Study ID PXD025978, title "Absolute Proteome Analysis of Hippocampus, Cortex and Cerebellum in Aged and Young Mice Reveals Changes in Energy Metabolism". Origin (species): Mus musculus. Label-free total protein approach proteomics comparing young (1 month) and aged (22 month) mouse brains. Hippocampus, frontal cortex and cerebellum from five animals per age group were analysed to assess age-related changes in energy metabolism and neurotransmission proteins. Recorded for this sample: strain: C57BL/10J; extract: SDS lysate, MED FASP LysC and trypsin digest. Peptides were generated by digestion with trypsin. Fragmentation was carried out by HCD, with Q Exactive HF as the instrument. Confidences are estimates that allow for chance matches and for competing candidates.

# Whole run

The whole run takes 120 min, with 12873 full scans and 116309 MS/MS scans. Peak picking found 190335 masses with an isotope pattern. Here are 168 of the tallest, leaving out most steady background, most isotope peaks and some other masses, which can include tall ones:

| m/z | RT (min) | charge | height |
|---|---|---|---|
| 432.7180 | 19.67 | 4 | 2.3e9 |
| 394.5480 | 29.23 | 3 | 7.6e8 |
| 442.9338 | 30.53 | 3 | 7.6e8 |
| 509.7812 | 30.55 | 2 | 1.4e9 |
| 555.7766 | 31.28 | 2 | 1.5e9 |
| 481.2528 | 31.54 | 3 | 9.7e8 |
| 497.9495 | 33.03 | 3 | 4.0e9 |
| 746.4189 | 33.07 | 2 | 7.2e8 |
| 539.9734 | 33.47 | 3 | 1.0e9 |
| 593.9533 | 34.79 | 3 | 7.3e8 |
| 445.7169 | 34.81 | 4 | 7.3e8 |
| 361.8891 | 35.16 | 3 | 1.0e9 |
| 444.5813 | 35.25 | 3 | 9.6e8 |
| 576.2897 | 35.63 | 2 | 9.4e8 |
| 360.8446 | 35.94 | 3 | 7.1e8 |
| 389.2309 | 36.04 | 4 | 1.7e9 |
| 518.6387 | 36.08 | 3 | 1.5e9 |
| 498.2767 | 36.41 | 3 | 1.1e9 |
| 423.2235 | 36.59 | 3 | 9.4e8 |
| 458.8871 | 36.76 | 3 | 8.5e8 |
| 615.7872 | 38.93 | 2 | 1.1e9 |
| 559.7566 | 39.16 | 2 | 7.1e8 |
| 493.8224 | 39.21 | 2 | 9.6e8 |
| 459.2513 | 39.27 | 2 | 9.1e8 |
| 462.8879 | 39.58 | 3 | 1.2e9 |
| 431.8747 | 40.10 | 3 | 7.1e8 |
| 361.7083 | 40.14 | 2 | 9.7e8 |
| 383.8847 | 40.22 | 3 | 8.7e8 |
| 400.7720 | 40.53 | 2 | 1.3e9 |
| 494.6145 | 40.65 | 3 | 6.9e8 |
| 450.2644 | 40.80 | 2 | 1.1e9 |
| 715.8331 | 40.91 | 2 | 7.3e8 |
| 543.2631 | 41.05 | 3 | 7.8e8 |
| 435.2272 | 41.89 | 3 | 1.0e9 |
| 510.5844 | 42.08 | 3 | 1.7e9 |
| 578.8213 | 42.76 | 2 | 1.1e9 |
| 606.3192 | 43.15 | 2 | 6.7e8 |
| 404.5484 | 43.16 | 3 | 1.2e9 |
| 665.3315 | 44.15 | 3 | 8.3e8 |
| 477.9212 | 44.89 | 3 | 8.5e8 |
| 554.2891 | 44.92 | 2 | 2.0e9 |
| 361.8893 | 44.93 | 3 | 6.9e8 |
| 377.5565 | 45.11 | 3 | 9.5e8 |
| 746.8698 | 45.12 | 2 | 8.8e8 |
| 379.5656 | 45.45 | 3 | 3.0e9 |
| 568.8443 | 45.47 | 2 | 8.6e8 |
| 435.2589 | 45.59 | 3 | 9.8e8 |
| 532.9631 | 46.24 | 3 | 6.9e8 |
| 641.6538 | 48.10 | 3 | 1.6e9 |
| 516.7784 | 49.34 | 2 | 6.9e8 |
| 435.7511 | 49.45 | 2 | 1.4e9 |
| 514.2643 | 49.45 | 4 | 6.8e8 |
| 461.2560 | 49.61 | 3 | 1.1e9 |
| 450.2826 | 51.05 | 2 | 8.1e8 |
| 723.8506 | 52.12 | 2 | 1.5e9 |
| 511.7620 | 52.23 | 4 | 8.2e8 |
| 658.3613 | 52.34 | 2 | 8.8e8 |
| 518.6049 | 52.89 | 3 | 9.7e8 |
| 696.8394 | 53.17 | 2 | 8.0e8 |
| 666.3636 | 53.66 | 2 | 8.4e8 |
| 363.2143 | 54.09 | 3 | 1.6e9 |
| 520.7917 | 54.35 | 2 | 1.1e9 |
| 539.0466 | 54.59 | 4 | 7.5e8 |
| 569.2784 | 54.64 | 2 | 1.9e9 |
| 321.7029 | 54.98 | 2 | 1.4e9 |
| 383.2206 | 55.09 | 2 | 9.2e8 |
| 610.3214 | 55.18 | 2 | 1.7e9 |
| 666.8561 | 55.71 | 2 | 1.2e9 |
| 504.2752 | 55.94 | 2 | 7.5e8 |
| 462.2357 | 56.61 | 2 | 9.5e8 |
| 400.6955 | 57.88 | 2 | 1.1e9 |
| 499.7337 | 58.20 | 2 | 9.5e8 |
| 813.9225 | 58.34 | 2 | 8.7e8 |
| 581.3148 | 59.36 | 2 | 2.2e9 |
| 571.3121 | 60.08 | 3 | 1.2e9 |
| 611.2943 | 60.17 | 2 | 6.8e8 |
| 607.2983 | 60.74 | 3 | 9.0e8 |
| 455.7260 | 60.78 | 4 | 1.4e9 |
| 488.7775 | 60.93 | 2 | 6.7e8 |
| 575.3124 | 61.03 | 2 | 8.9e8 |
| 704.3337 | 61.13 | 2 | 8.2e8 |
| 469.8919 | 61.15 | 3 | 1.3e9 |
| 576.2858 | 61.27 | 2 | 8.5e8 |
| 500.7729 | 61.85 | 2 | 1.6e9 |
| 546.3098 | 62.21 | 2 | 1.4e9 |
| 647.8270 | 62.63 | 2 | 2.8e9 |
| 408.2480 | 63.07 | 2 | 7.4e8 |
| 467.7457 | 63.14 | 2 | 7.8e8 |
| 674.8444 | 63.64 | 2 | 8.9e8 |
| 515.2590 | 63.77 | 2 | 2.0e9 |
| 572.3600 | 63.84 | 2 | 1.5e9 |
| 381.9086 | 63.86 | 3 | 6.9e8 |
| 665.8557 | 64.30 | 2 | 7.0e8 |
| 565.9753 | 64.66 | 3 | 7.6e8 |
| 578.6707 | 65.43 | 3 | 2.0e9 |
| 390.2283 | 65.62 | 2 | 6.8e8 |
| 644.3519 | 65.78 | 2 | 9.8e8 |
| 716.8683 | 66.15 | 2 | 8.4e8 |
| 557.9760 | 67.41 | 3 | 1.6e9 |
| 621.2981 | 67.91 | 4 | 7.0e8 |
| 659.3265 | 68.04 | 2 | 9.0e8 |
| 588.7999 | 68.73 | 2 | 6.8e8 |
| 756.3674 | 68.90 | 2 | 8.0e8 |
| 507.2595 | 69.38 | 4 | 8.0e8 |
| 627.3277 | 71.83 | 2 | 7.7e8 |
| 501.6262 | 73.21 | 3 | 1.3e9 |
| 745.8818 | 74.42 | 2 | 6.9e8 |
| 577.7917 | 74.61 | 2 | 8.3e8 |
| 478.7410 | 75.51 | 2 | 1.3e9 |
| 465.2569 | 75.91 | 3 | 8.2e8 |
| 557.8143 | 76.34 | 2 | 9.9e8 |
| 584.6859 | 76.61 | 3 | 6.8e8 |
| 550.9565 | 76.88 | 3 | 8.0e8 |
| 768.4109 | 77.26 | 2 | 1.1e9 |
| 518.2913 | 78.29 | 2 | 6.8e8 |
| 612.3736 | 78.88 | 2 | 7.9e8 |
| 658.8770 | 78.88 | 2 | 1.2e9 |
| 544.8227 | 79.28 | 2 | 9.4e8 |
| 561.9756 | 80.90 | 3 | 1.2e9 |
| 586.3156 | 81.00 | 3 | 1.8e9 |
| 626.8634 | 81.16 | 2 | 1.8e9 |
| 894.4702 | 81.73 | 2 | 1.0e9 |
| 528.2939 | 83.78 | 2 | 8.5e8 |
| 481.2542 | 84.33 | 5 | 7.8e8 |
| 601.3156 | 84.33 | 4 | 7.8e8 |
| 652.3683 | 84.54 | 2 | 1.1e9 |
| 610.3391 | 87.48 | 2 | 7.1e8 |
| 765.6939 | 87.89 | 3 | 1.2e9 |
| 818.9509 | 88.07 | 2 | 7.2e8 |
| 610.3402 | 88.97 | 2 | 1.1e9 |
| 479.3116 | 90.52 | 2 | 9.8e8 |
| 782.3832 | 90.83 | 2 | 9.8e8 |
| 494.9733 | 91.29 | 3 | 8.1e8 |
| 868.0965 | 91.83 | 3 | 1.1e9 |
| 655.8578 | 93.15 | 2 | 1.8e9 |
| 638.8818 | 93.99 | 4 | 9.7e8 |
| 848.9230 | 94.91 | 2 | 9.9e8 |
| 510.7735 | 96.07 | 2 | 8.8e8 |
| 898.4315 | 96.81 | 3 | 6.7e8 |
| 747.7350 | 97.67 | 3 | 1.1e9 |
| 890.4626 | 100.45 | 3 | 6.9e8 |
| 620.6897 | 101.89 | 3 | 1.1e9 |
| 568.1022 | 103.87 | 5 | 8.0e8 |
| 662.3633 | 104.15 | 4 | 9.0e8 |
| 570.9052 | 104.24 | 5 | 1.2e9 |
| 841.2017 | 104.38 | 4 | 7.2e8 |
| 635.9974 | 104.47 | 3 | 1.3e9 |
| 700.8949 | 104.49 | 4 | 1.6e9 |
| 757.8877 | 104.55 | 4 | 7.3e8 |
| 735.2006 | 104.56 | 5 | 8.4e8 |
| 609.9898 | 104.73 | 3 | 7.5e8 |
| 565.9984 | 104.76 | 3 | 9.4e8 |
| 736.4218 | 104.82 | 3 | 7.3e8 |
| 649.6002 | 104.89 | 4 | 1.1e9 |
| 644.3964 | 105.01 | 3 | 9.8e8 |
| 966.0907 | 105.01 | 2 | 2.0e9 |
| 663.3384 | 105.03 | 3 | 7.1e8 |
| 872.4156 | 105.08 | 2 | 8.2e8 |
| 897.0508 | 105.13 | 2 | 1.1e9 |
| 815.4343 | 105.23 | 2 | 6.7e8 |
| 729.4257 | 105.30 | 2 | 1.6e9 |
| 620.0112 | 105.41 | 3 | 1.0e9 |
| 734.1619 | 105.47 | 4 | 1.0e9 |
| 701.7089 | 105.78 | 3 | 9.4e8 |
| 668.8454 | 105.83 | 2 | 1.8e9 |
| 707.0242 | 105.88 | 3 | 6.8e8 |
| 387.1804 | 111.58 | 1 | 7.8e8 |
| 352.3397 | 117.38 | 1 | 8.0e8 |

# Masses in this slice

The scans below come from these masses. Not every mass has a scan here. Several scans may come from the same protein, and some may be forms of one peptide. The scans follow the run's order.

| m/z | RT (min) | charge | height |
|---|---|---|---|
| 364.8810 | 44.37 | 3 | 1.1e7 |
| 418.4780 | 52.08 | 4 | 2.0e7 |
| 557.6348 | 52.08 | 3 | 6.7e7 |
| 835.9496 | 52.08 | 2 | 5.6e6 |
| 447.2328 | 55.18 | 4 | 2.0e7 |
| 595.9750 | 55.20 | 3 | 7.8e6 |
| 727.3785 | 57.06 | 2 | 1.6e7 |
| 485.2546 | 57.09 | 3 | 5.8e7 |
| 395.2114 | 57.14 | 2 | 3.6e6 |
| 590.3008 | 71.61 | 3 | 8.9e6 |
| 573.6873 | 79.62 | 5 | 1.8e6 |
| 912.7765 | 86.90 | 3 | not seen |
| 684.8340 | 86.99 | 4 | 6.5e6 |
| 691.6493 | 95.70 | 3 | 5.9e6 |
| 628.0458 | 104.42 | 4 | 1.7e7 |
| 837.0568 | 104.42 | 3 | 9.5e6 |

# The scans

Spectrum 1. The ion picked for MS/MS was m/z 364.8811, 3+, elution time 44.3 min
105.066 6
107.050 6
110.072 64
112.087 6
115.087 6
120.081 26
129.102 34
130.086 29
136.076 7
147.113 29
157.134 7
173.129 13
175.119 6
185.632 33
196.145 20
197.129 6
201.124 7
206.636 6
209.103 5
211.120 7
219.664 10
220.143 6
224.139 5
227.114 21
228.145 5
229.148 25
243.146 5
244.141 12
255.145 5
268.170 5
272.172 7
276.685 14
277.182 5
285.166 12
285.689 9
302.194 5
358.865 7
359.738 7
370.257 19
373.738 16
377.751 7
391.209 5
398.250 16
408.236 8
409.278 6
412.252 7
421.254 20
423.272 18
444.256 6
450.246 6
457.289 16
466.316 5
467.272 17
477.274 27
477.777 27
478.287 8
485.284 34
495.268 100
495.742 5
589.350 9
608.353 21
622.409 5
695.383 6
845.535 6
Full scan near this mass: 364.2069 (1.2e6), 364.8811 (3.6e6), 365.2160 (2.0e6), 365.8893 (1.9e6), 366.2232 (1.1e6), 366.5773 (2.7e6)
Peaks accounted for: 112.087 imm R-NH3; 173.129 a2; 175.119 y1; 201.124 b2; 243.146 y5²⁺; 255.145 y2-NH3; 272.172 y2; 485.284 y5; 608.353 b6
Peptide: SLRPGPAAAPR
Match confidence: possible

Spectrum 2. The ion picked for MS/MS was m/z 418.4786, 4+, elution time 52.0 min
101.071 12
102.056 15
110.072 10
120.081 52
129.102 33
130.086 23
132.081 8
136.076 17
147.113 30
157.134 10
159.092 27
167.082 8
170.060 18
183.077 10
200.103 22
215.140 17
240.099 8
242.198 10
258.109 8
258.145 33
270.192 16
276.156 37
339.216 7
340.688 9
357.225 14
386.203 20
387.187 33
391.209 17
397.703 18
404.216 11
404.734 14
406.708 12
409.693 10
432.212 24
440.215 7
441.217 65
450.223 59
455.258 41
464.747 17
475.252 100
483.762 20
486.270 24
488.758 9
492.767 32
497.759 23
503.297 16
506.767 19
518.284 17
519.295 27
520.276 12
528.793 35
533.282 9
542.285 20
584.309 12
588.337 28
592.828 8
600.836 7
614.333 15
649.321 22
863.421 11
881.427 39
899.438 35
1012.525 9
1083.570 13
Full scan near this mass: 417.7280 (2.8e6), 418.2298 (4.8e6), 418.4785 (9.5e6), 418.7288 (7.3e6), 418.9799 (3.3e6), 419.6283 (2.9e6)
Peaks accounted for: 101.071 imm Q; 102.056 a1; 110.072 imm H; 120.081 imm F; 129.102 y1-H2O; 130.086 y1-NH3; 147.113 y1; 200.103 int(AQ); 215.140 a2; 240.099 int(QE-H2O); 258.109 int(QE); 258.145 y2-H2O; 276.156 y2; 386.203 y3-H2O; 387.187 y3-NH3; 397.703 b6-H2O²⁺; 404.216 y3; 406.708 b6²⁺; 441.217 b7-H2O²⁺; 450.223 b7²⁺; 475.252 y4; 497.759 b8-H2O²⁺; 506.767 b8²⁺; 518.284 b4-H2O; 533.282 b9-H2O²⁺; 542.285 b9²⁺; 588.337 y5; 881.427 b7-H2O; 899.438 b7; 1012.525 b8; 1083.570 b9
Peptide: ELHRFESIAIAQEK
Match confidence: confident

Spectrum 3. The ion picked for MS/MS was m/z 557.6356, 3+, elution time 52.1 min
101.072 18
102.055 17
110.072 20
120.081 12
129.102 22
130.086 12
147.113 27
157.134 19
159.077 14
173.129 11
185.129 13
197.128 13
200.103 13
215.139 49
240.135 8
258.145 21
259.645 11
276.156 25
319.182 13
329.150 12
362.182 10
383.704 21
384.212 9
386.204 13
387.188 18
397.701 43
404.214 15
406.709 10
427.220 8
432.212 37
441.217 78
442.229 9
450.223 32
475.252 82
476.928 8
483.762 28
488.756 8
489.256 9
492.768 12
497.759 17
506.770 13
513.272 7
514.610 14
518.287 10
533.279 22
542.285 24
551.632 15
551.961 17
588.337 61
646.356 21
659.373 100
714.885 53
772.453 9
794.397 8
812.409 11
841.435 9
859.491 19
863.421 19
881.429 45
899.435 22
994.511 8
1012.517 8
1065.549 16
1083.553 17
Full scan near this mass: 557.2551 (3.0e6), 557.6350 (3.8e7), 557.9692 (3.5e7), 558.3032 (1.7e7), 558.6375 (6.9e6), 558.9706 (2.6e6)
Same neutral mass as scan 2, in a different charge state and at about the same time. Recurring here: that scan's b8²⁺, b9, b9²⁺, y1, y2, y3, y4 and y5.
Peaks accounted for: 101.072 imm Q; 102.055 a1; 110.072 imm H; 120.081 imm F; 129.102 y1-H2O; 130.086 y1-NH3; 147.113 y1; 157.134 int(IA-CO); 185.129 int(IA); 200.103 int(AQ); 215.139 a2; 258.145 y2-H2O; 259.645 b4-H2O²⁺; 276.156 y2; 362.182 b3-H2O; 386.204 y3-H2O; 387.188 y3-NH3; 397.701 b6-H2O²⁺; 404.214 y3; 406.709 b6²⁺; 441.217 b7-H2O²⁺; 442.229 int(IAQE); 450.223 b7²⁺; 475.252 y4; 476.928 y12³⁺; 497.759 b8-H2O²⁺; 506.770 b8²⁺; 518.287 b4-H2O; 533.279 b9-H2O²⁺; 542.285 b9²⁺; 551.632 p-H2O³⁺; 551.961 p-NH3³⁺; 588.337 y5; 646.356 y11²⁺; 659.373 y6; 714.885 y12²⁺; 772.453 y7; 794.397 b6-H2O; 812.409 b6; 859.491 y8; 881.429 b7-H2O; 899.435 b7; 994.511 b8-H2O; 1012.517 b8; 1065.549 b9-H2O; 1083.553 b9
Peptide: ELHRFESIAIAQEK
Match confidence: confident

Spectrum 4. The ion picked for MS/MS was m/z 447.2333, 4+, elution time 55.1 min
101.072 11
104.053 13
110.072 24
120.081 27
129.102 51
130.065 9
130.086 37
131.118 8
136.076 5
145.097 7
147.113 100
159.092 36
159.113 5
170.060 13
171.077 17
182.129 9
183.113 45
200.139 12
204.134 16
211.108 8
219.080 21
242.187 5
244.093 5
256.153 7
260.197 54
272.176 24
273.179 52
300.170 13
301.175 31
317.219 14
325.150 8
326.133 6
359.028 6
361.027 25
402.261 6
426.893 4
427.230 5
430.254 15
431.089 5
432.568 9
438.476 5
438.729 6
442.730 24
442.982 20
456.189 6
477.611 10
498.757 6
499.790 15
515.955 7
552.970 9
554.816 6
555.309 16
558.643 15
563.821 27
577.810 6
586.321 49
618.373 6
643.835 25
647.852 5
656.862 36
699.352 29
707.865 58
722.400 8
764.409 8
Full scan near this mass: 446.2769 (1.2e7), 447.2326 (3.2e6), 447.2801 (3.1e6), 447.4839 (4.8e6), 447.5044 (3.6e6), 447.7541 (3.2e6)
Peaks accounted for: 101.072 a1; 104.053 imm M; 110.072 imm H; 129.102 y1-H2O; 130.086 y1-NH3; 147.113 y1; 159.092 imm W; 159.113 y3²⁺; 200.139 a2; 204.134 y2; 211.108 b2-NH3; 317.219 y3; 325.150 b3-H2O; 326.133 b3-NH3; 442.730 p-H2O⁴⁺; 442.982 p-H2O⁴⁺ 13C; 456.189 b4-H2O; 499.790 y9²⁺; 554.816 y10-H2O²⁺; 555.309 y10-NH3²⁺; 563.821 y10²⁺; 647.852 y11-H2O²⁺; 656.862 y11²⁺
Peptide: QVDMWQTRVSTHLGK
Match confidence: probable

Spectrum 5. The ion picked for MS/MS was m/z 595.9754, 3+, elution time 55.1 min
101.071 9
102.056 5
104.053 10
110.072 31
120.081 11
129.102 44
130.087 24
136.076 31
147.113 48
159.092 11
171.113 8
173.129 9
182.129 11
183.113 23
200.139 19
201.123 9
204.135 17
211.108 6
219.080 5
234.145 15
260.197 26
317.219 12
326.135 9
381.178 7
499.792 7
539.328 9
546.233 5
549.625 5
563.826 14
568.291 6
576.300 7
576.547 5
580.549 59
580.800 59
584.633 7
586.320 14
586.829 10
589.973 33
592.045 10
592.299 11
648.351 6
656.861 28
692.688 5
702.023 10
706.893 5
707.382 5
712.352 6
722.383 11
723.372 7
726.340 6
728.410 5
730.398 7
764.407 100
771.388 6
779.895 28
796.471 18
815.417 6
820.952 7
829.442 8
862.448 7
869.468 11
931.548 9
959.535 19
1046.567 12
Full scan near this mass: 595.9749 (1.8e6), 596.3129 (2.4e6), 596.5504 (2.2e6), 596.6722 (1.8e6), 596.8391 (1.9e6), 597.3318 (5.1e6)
The same neutral mass as scan 4, at another charge and at about the same time. The peaks in common include scan 4's y1, y2, y3, y9²⁺, y10²⁺ and y11²⁺.
Peaks accounted for: 101.071 a1; 104.053 imm M; 110.072 imm H; 129.102 y1-H2O; 130.087 y1-NH3; 147.113 y1; 159.092 imm W; 200.139 a2; 204.135 y2; 211.108 b2-NH3; 317.219 y3; 326.135 b3-NH3; 499.792 y9²⁺; 563.826 y10²⁺; 589.973 p-H2O³⁺; 648.351 y11-NH3²⁺; 656.861 y11²⁺; 722.383 y12²⁺; 771.388 y13-NH3²⁺; 779.895 y13²⁺
Peptide: QVDMWQTRVSTHLGK
Match confidence: confident

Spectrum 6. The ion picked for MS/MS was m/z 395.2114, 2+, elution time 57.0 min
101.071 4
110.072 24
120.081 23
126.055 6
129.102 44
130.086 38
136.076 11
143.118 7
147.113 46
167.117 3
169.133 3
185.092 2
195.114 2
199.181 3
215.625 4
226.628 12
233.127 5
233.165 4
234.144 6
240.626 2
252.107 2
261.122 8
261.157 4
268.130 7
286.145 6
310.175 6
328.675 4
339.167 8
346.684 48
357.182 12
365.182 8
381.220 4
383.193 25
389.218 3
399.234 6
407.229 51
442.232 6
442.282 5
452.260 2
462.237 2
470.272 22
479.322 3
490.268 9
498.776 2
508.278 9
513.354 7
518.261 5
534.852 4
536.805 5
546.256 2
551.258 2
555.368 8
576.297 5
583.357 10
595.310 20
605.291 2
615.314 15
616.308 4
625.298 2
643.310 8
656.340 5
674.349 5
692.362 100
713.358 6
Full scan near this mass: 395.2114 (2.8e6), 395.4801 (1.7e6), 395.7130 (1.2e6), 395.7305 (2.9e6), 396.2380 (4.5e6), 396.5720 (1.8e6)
Peaks accounted for: 129.102 y1-H2O; 130.086 y1-NH3; 136.076 imm Y; 147.113 y1; 167.117 a2; 185.092 int(PS); 195.114 b2; 233.127 int(PY-CO); 261.122 int(PY); 310.175 y2; 346.684 y6²⁺; 365.182 b4-H2O; 383.193 b4; 389.218 y3-H2O; 407.229 y3; 462.237 b5-H2O; 490.268 y4-H2O; 508.278 y4; 546.256 int(PSTPY); 595.310 y5; 615.314 a6; 625.298 b6-H2O; 643.310 b6; 674.349 y6-H2O; 692.362 y6
Peptide: PPSTPYK
Match confidence: confident

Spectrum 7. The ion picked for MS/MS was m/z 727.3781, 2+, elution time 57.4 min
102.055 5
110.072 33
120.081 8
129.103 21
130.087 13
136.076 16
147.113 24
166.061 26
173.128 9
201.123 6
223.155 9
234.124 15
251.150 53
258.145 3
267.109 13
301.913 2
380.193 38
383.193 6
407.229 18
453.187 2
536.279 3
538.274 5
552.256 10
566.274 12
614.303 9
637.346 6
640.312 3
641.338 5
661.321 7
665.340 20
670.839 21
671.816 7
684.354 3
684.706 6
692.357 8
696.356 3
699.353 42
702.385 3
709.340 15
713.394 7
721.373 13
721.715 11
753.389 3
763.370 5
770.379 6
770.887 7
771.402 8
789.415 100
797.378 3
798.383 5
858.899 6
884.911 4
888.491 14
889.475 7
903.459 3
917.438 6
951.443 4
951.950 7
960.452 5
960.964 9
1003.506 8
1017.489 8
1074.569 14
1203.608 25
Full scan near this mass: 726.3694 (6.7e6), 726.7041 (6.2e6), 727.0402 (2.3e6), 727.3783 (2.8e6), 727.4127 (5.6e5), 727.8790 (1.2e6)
Relative to scan 6, the neutral mass is about 664.33 Da heavier. Shared peaks include that scan's y1, y3 and y6.
Peaks accounted for: 102.055 imm E; 110.072 imm H; 129.103 y1-H2O; 130.087 y1-NH3; 136.076 imm Y; 147.113 y1; 223.155 a2; 251.150 b2; 267.109 int(HE); 380.193 b3; 383.193 int(PPST); 407.229 y3; 453.187 int(HEW); 538.274 a4; 552.256 int(HEWV); 566.274 b4; 637.346 a5; 665.340 b5; 670.839 y11²⁺; 692.357 y6; 771.402 y7-H2O; 789.415 y7; 888.491 y8; 1074.569 y9; 1203.608 y10
Peptide: IHEWVPPSTPYK
Match confidence: confident

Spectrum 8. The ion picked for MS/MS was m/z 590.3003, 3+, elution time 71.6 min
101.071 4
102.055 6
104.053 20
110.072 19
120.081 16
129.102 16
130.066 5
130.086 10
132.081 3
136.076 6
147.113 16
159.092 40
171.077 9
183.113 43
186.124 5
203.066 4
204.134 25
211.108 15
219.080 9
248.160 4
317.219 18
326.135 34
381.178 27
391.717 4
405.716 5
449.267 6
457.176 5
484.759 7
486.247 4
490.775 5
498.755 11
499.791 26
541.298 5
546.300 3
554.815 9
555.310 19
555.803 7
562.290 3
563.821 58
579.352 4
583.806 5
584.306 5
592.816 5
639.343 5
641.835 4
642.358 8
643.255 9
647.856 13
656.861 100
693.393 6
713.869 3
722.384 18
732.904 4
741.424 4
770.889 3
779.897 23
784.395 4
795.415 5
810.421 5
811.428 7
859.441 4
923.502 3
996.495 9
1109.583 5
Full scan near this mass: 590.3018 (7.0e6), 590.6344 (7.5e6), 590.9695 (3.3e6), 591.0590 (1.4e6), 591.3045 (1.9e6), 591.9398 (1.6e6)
Relative to scan 4, the neutral mass is about 17.03 Da lighter. Shared peaks include scan 4's y1, y2, y3, y9²⁺, y10²⁺ and y11²⁺.
Peaks accounted for: 101.071 imm Q; 104.053 imm M; 110.072 imm H; 129.102 y1-H2O; 130.086 y1-NH3; 147.113 y1; 159.092 imm W; 183.113 a2; 186.124 y2-H2O; 204.134 y2; 211.108 b2; 317.219 y3; 326.135 b3; 449.267 y8²⁺; 457.176 b4; 499.791 y9²⁺; 554.815 y10-H2O²⁺; 555.310 y10-NH3²⁺; 563.821 y10²⁺; 642.358 y6; 643.255 b5; 647.856 y11-H2O²⁺; 656.861 y11²⁺; 713.869 y12-NH3²⁺; 722.384 y12²⁺; 741.424 y7; 770.889 y13-H2O²⁺; 779.897 y13²⁺
Peptide: (pyro)-QVDMWQTRVSTHLGK
Match confidence: confident

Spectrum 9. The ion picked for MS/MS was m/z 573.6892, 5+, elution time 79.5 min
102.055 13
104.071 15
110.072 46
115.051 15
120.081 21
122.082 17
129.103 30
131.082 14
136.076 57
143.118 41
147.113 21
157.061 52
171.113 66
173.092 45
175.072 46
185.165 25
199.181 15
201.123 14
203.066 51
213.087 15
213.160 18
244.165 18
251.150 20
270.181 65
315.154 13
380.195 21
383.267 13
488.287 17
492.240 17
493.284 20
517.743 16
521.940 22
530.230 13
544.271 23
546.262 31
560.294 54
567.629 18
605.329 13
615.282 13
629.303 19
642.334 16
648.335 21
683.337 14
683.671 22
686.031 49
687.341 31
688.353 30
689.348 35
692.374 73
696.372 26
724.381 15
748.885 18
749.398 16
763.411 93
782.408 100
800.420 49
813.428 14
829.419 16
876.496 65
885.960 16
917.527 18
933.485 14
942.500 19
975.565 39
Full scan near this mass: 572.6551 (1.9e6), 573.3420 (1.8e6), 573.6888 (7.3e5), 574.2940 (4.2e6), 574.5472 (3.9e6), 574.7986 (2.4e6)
Peaks accounted for: 102.055 imm E; 110.072 imm H; 120.081 imm F; 136.076 imm Y; 315.154 y5²⁺; 492.240 y4; 615.282 b5; 629.303 y5; 689.348 y18³⁺; 724.381 y6-H2O; 829.419 y7
Peptide: KEPMEALNTAQGARDFIYSLHSTER
Match confidence: possible

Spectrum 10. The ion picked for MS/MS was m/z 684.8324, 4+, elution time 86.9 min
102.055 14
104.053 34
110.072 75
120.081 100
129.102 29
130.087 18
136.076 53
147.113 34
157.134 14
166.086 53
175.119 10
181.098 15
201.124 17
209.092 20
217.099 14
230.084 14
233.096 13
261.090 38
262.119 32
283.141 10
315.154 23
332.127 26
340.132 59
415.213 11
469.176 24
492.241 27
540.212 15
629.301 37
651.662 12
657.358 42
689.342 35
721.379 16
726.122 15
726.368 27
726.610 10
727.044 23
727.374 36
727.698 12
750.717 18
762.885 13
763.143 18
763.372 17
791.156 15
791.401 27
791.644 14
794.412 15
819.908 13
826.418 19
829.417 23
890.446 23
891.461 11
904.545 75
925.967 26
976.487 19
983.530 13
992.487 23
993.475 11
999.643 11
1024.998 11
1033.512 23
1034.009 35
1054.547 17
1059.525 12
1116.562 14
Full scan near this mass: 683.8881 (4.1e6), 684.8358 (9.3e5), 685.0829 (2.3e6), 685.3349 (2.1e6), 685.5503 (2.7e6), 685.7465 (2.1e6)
Peaks accounted for: 102.055 a1; 104.053 imm M; 110.072 imm H; 120.081 imm F; 136.076 imm Y; 175.119 y1; 201.124 int(SL); 209.092 b2-H2O; 233.096 int(ME-CO); 261.090 int(ME); 315.154 y5²⁺; 332.127 int(MEA); 340.132 b3-H2O; 415.213 y7²⁺; 469.176 b4-H2O; 492.241 y4; 540.212 b5-H2O; 629.301 y5; 689.342 y18³⁺; 727.044 y19³⁺; 727.374 y19³⁺ 13C; 750.717 y20³⁺; 826.418 y14²⁺; 829.417 y7; 890.446 y15²⁺; 925.967 y16²⁺; 976.487 y17²⁺; 992.487 y8; 1024.998 y18-NH3²⁺; 1033.512 y18²⁺; 1034.009 y18²⁺ 13C; 1116.562 y20-H2O²⁺
Peptide: EPMEALNTAQGARDFIYSLHSTER
Match confidence: confident

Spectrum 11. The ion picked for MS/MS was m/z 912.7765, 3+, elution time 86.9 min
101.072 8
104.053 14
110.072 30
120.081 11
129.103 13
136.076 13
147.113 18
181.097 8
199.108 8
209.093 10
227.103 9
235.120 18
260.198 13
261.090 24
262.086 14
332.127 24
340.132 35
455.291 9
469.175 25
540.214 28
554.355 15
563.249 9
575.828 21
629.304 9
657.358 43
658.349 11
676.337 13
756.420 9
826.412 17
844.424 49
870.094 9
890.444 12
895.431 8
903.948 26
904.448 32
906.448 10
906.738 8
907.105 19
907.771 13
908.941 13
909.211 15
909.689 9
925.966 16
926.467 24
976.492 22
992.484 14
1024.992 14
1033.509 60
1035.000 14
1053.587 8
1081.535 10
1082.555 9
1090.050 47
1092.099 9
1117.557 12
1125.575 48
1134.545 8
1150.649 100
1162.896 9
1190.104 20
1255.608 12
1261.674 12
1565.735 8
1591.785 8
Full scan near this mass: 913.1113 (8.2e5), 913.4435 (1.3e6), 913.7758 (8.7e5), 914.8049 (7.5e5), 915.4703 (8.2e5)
The same neutral mass as scan 10, at another charge and at about the same time. Recurring here: that scan's y5, y8, y14²⁺, y15²⁺, y16²⁺, y17²⁺ and y18²⁺.
Peaks accounted for: 101.072 imm Q; 104.053 imm M; 110.072 imm H; 120.081 imm F; 136.076 imm Y; 199.108 a2; 209.093 b2-H2O; 227.103 b2; 261.090 int(ME); 332.127 int(MEA); 340.132 b3-H2O; 469.175 b4-H2O; 540.214 b5-H2O; 629.304 y5; 676.337 b13-H2O²⁺; 826.412 y14²⁺; 890.444 y15²⁺; 907.105 p-NH3³⁺; 925.966 y16²⁺; 926.467 y16²⁺ 13C; 976.492 y17²⁺; 992.484 y8; 1024.992 y18-NH3²⁺; 1033.509 y18²⁺; 1081.535 y19-NH3²⁺; 1090.050 y19²⁺; 1125.575 y20²⁺; 1190.104 y21²⁺; 1255.608 y22²⁺
Peptide: EPMEALNTAQGARDFIYSLHSTER
Match confidence: probable

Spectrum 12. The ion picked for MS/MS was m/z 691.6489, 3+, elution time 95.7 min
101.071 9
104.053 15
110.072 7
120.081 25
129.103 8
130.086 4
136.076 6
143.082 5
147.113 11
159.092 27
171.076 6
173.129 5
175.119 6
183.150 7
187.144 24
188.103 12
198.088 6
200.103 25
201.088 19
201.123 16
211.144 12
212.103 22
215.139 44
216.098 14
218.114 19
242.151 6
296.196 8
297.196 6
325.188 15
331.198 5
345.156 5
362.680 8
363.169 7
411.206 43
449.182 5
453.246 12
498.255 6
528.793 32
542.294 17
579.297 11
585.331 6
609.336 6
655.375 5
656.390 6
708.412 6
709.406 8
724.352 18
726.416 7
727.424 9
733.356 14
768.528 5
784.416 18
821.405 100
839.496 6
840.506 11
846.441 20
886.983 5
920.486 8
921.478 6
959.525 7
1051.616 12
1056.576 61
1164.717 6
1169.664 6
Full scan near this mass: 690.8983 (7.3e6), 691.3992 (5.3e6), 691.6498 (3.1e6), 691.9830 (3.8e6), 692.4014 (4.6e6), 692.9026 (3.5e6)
Peaks accounted for: 104.053 imm M; 110.072 imm H; 120.081 imm F; 159.092 imm W; 175.119 y1; 188.103 a2; 198.088 b2-H2O; 216.098 b2; 345.156 b3-H2O; 362.680 y5²⁺; 363.169 b3; 411.206 y6²⁺; 449.182 int(FWD); 498.255 y3; 724.352 y5; 821.405 y6
Peptide: NTFWDVDGSMVPPEWHR
Match confidence: probable

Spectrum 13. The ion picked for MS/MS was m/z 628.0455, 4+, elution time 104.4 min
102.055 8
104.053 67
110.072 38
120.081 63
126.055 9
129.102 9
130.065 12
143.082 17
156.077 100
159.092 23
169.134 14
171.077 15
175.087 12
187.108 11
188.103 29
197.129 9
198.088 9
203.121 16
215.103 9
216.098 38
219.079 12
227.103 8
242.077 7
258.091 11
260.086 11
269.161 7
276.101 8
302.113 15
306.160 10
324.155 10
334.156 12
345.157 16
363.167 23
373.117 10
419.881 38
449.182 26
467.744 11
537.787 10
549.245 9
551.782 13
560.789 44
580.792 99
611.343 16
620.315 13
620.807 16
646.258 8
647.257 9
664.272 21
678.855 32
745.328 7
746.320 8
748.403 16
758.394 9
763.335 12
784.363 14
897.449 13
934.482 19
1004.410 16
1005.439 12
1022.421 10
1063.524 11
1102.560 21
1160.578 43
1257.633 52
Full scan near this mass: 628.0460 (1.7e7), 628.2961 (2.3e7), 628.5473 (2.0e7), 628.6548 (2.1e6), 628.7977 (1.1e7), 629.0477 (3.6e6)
Relative to scan 12, this peptide measures about 436.23 Da heavier. Recurring here: scan 12's b2 and b3. Shifted by that mass, divided by the ion's charge: that scan's y1 to 611.343 (y4 here), y3 to 934.482 (y6 here), y5 to 1160.578 (y8 here), y5²⁺ to 580.792 (y8²⁺ here), y6 to 1257.633 (y9 here).
Peaks accounted for: 102.055 imm E; 104.053 imm M; 110.072 imm H; 120.081 imm F; 156.077 y1; 159.092 imm W; 169.134 int(VP-CO); 187.108 int(DV-CO); 188.103 a2; 197.129 int(VP); 198.088 b2-H2O; 215.103 int(DV); 216.098 b2; 219.079 int(SM); 227.103 int(PE); 242.077 int(DGS-H2O); 258.091 int(GSM-H2O); 260.086 int(DGS); 269.161 y2; 276.101 int(GSM); 302.113 int(WD); 306.160 int(FW-CO); 324.155 int(PPE); 334.156 int(FW); 345.157 b3-H2O; 363.167 b3; 419.881 y9³⁺; 449.182 int(FWD); 467.744 y6²⁺; 549.245 b4; 580.792 y8²⁺; 611.343 y4; 620.315 y9-H2O²⁺; 620.807 y9-NH3²⁺; 646.258 b5-H2O; 664.272 b5; 678.855 y10²⁺; 745.328 b6-H2O; 746.320 b6-NH3; 748.403 y5; 763.335 b6; 934.482 y6; 1004.410 b9-H2O; 1022.421 b9; 1063.524 y7; 1160.578 y8; 1257.633 y9
Peptide: NTFWDVDGSMVPPEWHRWLH
Match confidence: confident

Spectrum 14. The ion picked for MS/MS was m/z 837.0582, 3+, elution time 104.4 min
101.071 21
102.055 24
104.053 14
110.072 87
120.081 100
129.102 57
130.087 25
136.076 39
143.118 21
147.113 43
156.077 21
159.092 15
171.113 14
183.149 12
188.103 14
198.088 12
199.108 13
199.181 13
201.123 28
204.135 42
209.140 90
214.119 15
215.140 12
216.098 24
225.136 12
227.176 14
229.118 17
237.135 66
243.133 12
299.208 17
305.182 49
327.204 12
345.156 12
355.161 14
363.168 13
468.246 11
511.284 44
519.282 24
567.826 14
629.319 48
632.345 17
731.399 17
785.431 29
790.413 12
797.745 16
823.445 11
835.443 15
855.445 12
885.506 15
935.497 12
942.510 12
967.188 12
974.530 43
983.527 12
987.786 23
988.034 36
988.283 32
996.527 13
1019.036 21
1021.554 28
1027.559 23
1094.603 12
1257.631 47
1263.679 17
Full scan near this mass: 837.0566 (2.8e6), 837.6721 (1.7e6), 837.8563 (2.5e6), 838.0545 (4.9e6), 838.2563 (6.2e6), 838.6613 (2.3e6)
Same neutral mass as scan 13, in a different charge state and at about the same time. Shared peaks include scan 13's b2, b3, y1 and y9.
Peaks accounted for: 102.055 imm E; 104.053 imm M; 110.072 imm H; 120.081 imm F; 156.077 y1; 159.092 imm W; 188.103 a2; 198.088 b2-H2O; 216.098 b2; 345.156 b3-H2O; 363.168 b3; 629.319 y9²⁺; 1257.631 y9
Peptide: NTFWDVDGSMVPPEWHRWLH
Match confidence: possible

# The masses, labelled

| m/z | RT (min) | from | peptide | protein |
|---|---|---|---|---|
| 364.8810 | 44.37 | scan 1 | SLRPGPAAAPR (only a guess) | Tmem65, if the peptide is right |
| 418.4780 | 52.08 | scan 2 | ELHRFESIAIAQEK | Tmem65 |
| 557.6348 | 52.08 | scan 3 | ELHRFESIAIAQEK | Tmem65 |
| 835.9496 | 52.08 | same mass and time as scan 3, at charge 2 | ELHRFESIAIAQEK | Tmem65 |
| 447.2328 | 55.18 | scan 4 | QVDMWQTRVSTHLGK | Tmem65 |
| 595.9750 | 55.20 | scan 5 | QVDMWQTRVSTHLGK | Tmem65 |
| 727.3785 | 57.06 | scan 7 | IHEWVPPSTPYK | Ndufa12 |
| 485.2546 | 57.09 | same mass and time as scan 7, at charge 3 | IHEWVPPSTPYK | Ndufa12 |
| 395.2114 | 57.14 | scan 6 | PPSTPYK | Ndufa12 |
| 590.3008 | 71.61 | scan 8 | (pyro)-QVDMWQTRVSTHLGK | Tmem65 |
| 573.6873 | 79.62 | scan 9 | KEPMEALNTAQGARDFIYSLHSTER (uncertain) | Tmem65, if the peptide is right |
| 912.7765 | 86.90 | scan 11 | EPMEALNTAQGARDFIYSLHSTER | Tmem65 |
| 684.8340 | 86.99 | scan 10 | EPMEALNTAQGARDFIYSLHSTER | Tmem65 |
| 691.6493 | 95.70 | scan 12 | NTFWDVDGSMVPPEWHR | Ndufa12 |
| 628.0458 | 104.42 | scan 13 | NTFWDVDGSMVPPEWHRWLH | Ndufa12 |
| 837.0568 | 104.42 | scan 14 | NTFWDVDGSMVPPEWHRWLH (uncertain) | Ndufa12, if the peptide is right |

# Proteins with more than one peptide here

- Scans 2, 3, 4, 5, 8, 10 and 11: 3 peptides of Transmembrane protein 65 (Tmem65, Q4VAE3). These scans cover residues 55-78, 84-97 and 189-203 of its 234 residues. Scans 1 and 9 may belong here too.
- Scans 6, 7, 12 and 13: 4 peptides of NADH dehydrogenase [ubiquinone] 1 alpha subcomplex subunit 12 (Ndufa12, Q7TMF3). These scans cover residues 72-91 and 134-145 of its 145 residues. Scan 14 may belong here too.